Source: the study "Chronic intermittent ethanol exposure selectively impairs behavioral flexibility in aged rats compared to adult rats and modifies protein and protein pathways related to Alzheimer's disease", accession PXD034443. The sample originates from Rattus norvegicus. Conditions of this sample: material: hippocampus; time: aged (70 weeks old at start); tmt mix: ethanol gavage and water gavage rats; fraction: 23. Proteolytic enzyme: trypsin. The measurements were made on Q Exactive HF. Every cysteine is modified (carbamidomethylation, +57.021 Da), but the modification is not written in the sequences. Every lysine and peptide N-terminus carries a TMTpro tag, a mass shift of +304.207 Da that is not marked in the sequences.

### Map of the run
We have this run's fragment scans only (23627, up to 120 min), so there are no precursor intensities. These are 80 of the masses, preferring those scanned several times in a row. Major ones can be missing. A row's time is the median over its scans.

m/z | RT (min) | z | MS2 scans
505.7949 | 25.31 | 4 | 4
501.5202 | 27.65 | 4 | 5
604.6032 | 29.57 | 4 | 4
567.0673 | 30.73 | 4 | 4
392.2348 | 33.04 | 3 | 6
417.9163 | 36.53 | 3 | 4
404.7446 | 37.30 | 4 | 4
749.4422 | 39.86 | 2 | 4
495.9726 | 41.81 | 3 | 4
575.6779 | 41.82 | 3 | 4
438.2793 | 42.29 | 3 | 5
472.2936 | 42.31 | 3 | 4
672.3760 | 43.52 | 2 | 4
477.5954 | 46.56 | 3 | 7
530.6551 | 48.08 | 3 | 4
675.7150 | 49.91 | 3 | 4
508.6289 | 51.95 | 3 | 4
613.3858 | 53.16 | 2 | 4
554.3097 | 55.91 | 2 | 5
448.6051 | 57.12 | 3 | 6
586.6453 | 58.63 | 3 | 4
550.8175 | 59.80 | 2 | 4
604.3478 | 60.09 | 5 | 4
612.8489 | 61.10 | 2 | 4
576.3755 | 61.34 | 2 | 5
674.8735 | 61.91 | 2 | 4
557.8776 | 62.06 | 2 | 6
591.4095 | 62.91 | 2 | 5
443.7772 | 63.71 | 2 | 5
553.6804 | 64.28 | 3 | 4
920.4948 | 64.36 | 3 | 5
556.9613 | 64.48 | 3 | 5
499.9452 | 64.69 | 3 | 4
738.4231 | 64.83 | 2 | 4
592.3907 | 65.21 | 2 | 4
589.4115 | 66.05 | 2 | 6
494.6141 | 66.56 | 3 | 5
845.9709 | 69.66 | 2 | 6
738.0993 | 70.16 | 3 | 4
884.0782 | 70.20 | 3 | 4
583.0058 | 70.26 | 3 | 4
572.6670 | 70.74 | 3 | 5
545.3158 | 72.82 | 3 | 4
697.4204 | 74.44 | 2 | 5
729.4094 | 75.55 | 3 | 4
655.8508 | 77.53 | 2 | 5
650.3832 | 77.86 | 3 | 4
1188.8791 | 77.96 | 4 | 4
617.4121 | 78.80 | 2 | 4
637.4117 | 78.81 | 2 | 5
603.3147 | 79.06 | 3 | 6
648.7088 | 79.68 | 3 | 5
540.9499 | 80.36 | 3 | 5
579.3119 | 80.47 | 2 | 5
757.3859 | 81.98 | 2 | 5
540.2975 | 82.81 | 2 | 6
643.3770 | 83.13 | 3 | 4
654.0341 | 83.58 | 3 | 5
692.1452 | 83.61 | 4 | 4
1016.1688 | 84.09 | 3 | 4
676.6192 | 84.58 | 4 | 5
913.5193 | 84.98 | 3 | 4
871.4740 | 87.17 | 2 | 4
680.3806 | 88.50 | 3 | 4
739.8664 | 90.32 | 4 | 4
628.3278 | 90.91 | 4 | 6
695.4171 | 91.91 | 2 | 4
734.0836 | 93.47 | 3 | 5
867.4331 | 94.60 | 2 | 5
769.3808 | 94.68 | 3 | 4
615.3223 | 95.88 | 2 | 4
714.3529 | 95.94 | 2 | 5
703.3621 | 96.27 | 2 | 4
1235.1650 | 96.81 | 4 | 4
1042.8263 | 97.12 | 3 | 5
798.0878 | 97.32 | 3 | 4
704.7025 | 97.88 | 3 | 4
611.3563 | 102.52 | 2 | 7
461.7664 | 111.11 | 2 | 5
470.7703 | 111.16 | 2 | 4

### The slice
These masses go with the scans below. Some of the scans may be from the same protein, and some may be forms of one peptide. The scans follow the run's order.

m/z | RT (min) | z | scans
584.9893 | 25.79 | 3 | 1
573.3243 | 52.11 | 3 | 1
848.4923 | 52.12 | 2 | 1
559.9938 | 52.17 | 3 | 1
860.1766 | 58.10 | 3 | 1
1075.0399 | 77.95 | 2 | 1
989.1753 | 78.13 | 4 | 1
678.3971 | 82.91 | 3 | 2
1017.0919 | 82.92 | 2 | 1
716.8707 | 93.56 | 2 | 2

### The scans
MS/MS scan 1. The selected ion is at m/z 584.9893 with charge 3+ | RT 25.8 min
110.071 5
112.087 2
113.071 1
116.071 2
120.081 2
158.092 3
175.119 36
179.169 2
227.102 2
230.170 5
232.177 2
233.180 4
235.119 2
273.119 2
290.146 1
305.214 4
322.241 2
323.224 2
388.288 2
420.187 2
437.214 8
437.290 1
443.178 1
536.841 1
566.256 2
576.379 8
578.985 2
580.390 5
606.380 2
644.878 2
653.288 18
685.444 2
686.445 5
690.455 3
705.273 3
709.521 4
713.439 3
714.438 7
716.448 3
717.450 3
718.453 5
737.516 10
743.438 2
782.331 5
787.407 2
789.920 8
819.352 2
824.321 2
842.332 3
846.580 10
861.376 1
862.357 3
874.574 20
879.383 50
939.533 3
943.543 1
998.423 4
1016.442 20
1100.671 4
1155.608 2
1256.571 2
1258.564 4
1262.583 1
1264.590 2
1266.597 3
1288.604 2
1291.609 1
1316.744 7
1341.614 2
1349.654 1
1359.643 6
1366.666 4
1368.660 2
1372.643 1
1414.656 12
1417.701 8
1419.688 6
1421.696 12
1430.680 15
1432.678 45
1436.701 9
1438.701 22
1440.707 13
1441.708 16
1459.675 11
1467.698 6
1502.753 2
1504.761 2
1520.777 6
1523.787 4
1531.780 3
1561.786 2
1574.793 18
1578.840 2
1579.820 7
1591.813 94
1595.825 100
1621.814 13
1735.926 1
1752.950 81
Ranked matches:
1. KHPESEFDR (prob. 0.99)
From: Rho GTPase activating protein 32 (Arhgap32, A0ABK0LN08)
Fragment matches:
1752.950 precursor
879.383 y7
175.119 y1
874.574 b2
1016.442 y8
653.288 y5
737.516 b1
846.580 a2
437.214 y3
789.920 b8++
1316.744 b6
782.331 y6
110.071 Imm-H
305.214 whole tag
709.521 a1
998.423 y8-H2O
1100.671 b4
862.357 y7-NH3
705.273 PESEFD internal
158.092 y1-NH3
112.087 Imm-R-NH3
273.119 y2-NH3
578.985 precursor-H2O+++
120.081 Imm-F
1578.840 b8
566.256 y4
420.187 y3-NH3
443.178 PESE internal
290.146 y2
861.376 y7-H2O

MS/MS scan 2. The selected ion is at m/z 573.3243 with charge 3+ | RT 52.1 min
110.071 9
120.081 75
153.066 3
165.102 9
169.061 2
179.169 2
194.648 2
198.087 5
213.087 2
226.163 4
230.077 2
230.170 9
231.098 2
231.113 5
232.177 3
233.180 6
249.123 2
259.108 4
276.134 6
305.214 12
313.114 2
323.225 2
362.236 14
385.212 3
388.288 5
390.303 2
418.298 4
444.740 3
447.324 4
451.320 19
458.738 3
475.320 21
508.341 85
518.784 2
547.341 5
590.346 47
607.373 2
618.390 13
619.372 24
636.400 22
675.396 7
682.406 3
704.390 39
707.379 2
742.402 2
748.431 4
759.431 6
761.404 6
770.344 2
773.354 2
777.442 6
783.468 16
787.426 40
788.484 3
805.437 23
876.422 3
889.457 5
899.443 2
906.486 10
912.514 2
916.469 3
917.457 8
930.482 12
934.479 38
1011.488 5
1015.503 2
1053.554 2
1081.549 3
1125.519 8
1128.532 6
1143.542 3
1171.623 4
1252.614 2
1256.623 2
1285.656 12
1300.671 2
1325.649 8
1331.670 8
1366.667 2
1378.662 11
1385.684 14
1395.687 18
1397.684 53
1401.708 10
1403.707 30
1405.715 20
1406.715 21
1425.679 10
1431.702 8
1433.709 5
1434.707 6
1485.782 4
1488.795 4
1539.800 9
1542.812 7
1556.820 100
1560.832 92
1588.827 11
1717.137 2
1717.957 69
Ranked matches:
1. LEQIPEGSSK plus a sodium ion in place of a proton (+21.982 Da), site not determined (prob. 0.40)
From: Microtubule-associated protein (Map4, A0A8I5ZRQ1), if the peptide is right
Fragment matches:
1717.957 precursor
451.320 y1
305.214 whole tag
930.482 y6
675.396 b3
547.341 b2
418.298 b1
226.163 y1++
1171.623 y8
788.484 b4
682.406 y4
1300.671 y9
607.373 y3-H2O
390.303 a1

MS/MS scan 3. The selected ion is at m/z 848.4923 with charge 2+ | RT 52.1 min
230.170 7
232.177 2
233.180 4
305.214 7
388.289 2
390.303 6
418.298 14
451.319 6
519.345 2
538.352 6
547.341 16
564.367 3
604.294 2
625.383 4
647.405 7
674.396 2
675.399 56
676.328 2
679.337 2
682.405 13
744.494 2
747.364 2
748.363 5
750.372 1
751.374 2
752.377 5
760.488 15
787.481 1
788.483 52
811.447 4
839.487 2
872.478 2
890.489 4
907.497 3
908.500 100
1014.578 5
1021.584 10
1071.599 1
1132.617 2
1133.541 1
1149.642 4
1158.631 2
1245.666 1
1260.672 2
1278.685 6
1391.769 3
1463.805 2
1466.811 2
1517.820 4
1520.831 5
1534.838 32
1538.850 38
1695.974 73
Ranked matches:
1. LEQIPEGSSK (prob. 0.99)
From: Microtubule-associated protein (Map4, A0A8I5ZRQ1)
Fragment matches:
908.500 y6
1695.974 precursor
675.399 b3
788.483 b4
547.341 b2
760.488 a4
418.298 b1
682.405 y4
1021.584 y7
305.214 whole tag
647.405 a3
1278.685 y9
390.303 a1
538.352 y2
451.319 y1
1014.578 b6
890.489 y6-H2O
625.383 y3
1149.642 y8
811.447 y5
839.487 precursor-H2O++
519.345 a2
1158.631 b8
1260.672 y9-H2O
1132.617 y8-NH3
1071.599 b7
1245.666 b9

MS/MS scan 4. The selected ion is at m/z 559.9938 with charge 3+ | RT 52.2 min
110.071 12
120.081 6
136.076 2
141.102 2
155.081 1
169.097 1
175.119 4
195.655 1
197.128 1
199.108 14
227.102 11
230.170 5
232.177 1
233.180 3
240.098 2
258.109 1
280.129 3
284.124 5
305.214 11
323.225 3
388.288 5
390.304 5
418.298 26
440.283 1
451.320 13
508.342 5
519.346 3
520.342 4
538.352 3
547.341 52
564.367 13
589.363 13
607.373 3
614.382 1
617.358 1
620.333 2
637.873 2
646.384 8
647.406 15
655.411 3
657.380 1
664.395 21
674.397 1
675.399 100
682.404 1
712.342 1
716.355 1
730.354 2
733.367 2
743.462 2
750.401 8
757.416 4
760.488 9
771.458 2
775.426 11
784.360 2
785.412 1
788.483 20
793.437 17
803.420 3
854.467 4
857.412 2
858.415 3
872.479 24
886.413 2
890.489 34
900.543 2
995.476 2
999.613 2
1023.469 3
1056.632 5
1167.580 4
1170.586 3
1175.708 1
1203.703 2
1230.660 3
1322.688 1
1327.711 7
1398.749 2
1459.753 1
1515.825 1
Ranked matches: unknown

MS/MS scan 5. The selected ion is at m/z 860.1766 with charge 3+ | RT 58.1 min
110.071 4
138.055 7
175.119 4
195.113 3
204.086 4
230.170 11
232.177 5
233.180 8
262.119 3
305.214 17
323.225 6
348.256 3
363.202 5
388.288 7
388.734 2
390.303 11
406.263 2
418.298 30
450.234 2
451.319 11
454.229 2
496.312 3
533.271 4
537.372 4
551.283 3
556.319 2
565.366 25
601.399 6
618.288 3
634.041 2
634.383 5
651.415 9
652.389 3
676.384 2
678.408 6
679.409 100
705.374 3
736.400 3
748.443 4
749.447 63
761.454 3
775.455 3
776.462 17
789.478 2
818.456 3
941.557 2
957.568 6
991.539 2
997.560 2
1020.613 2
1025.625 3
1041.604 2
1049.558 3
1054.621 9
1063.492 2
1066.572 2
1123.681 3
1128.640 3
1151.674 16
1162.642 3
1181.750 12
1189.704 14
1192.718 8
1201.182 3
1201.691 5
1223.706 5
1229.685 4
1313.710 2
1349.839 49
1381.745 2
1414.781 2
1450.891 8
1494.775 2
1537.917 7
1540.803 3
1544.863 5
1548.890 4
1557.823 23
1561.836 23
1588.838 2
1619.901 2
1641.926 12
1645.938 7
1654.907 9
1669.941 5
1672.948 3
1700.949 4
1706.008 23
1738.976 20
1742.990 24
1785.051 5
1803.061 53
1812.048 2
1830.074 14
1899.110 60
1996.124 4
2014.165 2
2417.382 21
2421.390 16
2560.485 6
Ranked matches:
1. LFNPPPASTPAKPSNK (prob. 0.99)
From: Transmembrane anterior posterior transformation 1 (Tapt1, A0A8I6A632)
Fragment matches:
679.409 b3
749.447 y4
1803.061 y12
1349.839 y7
418.298 b1
565.366 b2
1706.008 y11
305.214 whole tag
776.462 b4
1830.074 b12
1181.750 y5
451.319 y1
390.303 a1
651.415 a3
1450.891 y8
1537.917 y9
601.399 PAK internal
634.383 y3-H2O
363.202 PPPA internal
1785.051 y12-H2O
1201.691 a9
1229.685 b9
537.372 a2
1128.640 b8
652.389 y3
551.283 PPPAST internal
262.119 FN internal
195.113 PP internal
634.041 y13+++
2014.165 b14
450.234 PPPAS internal
941.557 y13-H2O++
454.229 PPAST internal
1041.604 b7

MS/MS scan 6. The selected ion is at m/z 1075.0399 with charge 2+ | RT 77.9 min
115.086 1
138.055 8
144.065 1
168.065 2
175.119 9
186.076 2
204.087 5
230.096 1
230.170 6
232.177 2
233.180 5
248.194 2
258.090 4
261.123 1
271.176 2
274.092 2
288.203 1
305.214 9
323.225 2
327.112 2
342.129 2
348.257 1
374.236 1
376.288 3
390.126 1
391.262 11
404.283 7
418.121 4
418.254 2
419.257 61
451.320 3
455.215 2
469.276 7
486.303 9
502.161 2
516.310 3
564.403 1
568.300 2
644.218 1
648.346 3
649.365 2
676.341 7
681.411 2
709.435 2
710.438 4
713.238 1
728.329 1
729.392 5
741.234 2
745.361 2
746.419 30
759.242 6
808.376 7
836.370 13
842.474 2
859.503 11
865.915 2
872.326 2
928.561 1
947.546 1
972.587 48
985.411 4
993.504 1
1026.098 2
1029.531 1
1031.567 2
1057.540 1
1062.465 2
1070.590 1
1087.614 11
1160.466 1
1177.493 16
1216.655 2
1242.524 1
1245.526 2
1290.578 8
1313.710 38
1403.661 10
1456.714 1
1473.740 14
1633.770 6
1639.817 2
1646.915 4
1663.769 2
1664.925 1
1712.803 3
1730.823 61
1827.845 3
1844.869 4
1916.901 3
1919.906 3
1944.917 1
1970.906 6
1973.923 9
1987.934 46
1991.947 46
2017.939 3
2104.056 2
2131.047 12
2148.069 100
Ranked matches:
1. NPCCPEDILPYPTIR (prob. 0.99)
From: Rho GTPase activating protein 32 (Arhgap32, A0ABK0LN08)
Fragment matches:
1730.823 y14
419.257 b1
972.587 y8
1313.710 y11
746.419 y6
1177.493 b7
1473.740 y12
836.370 b4
391.262 a1
1087.614 y9
859.503 y7
1403.661 b9
175.119 y1
486.303 y4
305.214 whole tag
1290.578 b8
469.276 y4-NH3
676.341 b3
808.376 y13-H2O++
1633.770 y13
759.242 PCCPED internal
729.392 y6-NH3
418.121 PCC internal
258.090 PC internal
648.346 a3
1712.803 y14-H2O
516.310 b2
649.365 y5
1062.465 b6
342.129 PED internal
1216.655 y10
865.915 y14++
502.161 CPED internal
842.474 y7-NH3
455.215 PEDI internal
1663.769 b11
271.176 y2-NH3
568.300 PEDIL internal
261.123 PY internal
1160.466 b7-NH3
230.096 PC-CO internal
644.218 PCCPE internal
1070.590 y9-NH3
1456.714 y12-NH3
288.203 y2

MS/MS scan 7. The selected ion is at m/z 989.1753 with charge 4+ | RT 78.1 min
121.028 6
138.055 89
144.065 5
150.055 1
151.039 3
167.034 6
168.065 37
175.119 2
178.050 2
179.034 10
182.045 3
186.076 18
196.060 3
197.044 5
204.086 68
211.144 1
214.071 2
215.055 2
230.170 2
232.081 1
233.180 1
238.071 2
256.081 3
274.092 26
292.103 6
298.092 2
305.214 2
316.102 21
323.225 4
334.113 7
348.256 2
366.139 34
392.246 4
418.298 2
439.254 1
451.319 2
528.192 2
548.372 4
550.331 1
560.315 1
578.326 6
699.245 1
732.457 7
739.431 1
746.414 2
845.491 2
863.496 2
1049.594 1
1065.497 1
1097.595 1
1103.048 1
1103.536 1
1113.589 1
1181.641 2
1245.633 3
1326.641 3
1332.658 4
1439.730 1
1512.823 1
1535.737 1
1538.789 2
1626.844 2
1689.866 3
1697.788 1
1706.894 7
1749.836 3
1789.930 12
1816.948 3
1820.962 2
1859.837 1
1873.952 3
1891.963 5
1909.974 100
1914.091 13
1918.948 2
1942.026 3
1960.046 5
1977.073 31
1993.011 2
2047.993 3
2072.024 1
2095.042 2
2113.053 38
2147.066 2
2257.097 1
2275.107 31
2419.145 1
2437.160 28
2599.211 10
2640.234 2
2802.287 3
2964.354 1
Ranked matches:
1. SWPAVGN[+2245.7990]CTAALR with an M+1 precursor (prob. 0.90)
From: Hemopexin (Hpx, P20059)
Fragment matches:
1909.974 Y1
138.055 HexNAc fragment oxonium
204.086 HexNAc oxonium
2113.053 Y2
168.065 HexNAc-2H2O oxonium
366.139 HexHexNAc oxonium
2275.107 Y3
2437.160 Y4
274.092 NeuAc-H2O oxonium
186.076 HexNAc-H2O oxonium
2599.211 Y5
1706.894 Y0
292.103 NeuAc oxonium
578.326 b2
144.065 HexNAc fragment oxonium
392.246 b1
845.491 b5
305.214 whole tag
528.192 Hex2HexNAc oxonium
746.414 b4
175.119 y1
550.331 a2
560.315 b2-H2O

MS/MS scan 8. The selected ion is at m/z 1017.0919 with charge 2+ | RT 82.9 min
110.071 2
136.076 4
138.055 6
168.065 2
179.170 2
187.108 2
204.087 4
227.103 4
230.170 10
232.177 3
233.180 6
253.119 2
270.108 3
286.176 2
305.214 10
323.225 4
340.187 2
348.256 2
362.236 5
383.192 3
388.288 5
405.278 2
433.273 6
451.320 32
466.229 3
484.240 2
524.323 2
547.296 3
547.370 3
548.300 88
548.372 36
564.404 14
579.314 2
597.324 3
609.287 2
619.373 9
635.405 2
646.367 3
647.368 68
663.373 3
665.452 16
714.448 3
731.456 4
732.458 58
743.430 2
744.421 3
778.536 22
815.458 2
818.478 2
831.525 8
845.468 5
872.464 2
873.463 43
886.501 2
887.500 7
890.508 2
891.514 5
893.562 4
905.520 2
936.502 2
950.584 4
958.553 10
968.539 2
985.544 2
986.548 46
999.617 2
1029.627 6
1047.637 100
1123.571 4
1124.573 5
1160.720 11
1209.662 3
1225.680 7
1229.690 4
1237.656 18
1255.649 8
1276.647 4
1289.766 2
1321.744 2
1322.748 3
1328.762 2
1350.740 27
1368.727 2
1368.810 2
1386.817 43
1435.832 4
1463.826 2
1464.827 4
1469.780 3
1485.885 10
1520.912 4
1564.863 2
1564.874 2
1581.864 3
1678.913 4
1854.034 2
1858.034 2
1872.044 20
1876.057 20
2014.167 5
Ranked matches:
1. GADVPEIPGDLTLK (prob. 0.99)
From: Rho GTPase activating protein 32 (Arhgap32, A0ABK0LN08)
Fragment matches:
1047.637 y7
548.300 b3
647.368 b4
986.548 b7
1386.817 y10
873.463 b6
451.320 y1
778.536 y4
665.452 y3
564.404 y2
1160.720 y8
305.214 whole tag
958.553 a7
1485.885 y11
619.373 a4
1255.649 b10
433.273 b2
1029.627 y7-H2O
845.468 a6
362.236 b1
227.103 PE internal
893.562 y5
950.584 y6
597.324 PGDLTL internal
1469.780 b12
744.421 b5
383.192 ADVP internal
270.108 PGD internal
1289.766 y9
405.278 a2
340.187 PEI internal
484.240 PGDLT internal
524.323 y7++
968.539 b7-H2O
609.287 PEIPGD internal
1368.810 y10-H2O
1564.863 b13-H2O
1368.727 b11

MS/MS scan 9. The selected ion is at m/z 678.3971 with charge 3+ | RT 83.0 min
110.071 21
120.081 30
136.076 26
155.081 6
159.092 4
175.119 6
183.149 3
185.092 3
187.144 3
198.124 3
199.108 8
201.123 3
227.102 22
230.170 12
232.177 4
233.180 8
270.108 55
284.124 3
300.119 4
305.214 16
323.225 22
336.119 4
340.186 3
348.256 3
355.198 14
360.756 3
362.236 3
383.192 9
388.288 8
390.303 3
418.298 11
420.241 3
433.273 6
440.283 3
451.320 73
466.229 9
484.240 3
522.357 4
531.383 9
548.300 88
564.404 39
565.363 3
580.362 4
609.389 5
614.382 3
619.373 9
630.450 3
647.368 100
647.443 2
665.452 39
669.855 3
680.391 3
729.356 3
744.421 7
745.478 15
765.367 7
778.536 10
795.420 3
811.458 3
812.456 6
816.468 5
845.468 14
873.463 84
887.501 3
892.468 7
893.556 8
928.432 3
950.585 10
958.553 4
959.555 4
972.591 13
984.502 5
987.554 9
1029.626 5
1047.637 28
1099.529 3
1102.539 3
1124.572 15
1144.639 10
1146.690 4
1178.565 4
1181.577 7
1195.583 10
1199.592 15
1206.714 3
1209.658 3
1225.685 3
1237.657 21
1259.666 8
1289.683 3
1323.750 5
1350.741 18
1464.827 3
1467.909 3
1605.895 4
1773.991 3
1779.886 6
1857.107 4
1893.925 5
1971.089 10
Same neutral mass as scan 8, in a different charge state and at about the same time. Recurring here: that scan's b6, y1, y2, y3, y4, y5, y6 and y7.
Ranked matches:
1. GADVPEIPGDLTLK (prob. 0.99)
From: Rho GTPase activating protein 32 (Arhgap32, A0ABK0LN08)
Fragment matches:
647.368 b4
548.300 b3
873.463 b6
451.320 y1
270.108 PGD internal
665.452 y3
564.404 y2
1047.637 y7
227.102 PE internal
305.214 whole tag
845.468 a6
950.585 y6
778.536 y4
383.192 ADVP internal
619.373 a4
893.556 y5
199.108 PE-CO internal
744.421 b5
155.081 PG internal
433.273 b2
1029.626 y7-H2O
484.240 PGDLT internal
362.236 b1
340.186 PEI internal
647.443 y3-H2O

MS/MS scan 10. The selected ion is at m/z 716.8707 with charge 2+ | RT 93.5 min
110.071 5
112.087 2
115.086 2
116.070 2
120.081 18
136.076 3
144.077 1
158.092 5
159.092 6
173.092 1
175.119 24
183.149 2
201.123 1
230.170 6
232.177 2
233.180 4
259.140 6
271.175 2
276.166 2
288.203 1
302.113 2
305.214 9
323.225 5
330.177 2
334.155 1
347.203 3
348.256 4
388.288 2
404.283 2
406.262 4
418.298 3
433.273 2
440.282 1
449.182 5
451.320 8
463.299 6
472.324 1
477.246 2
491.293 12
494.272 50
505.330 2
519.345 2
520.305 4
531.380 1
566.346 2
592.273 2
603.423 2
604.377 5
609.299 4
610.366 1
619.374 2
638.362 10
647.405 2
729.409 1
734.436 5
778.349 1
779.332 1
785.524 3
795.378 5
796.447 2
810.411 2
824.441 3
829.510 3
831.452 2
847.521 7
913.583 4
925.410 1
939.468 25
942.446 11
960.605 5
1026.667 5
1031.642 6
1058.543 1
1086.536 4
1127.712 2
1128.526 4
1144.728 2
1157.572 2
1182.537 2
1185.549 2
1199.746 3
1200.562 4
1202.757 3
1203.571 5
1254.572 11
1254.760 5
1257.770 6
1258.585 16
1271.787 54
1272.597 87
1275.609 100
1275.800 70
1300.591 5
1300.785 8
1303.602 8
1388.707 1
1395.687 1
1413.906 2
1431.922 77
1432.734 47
Ranked matches:
1. WFWDFATR (prob. 0.99)
From: Hemopexin (Hpx, P20059)
Fragment matches:
494.272 y4
1432.734 precursor
939.468 b4
175.119 y1
120.081 Imm-F
491.293 b1
942.446 y7
638.362 b2
305.214 whole tag
463.299 a1
259.140 y2-NH3
159.092 Imm-W
795.378 y6
449.182 FWD internal
158.092 y1-NH3
1086.536 b5
609.299 y5
347.203 y3
824.441 b3
276.166 y2
330.177 y3-NH3
477.246 y4-NH3
1157.572 b6
592.273 y5-NH3
112.087 Imm-R-NH3
796.447 a3
778.349 y6-NH3
610.366 a2
1058.543 a5

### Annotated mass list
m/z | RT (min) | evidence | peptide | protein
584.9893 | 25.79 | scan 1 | KHPESEFDR | Arhgap32
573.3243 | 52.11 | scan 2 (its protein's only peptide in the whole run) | LEQIPEGSSK + a sodium ion in place of a proton (+21.982 Da) (site open) (only a guess) | Map4, if the peptide is right (rests on one peptide)
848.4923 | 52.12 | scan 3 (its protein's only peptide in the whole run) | LEQIPEGSSK | Map4 (rests on one peptide)
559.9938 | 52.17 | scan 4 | unlabelled | -
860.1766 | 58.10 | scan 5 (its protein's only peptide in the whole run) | LFNPPPASTPAKPSNK | Tapt1 (rests on one peptide)
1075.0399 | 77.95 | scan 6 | NPCCPEDILPYPTIR | Arhgap32
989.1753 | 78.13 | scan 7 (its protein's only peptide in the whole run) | SWPAVGN[+2245.7990]CTAALR with an M+1 precursor | Hpx (rests on one peptide)
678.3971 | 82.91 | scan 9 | GADVPEIPGDLTLK | Arhgap32
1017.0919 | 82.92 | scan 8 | GADVPEIPGDLTLK | Arhgap32
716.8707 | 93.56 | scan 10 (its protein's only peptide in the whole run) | WFWDFATR | Hpx (rests on one peptide)

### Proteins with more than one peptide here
- Scans 1, 6, 8 and 9: 3 peptides of Rho GTPase activating protein 32 (Arhgap32, A0ABK0LN08). These scans cover residues 89-102, 1593-1607 and 1856-1864 of its 2112 residues.
- Scans 7 and 10: 2 peptides of Hemopexin (Hpx, P20059). These scans cover residues 167-174 and 180-192 of its 460 residues.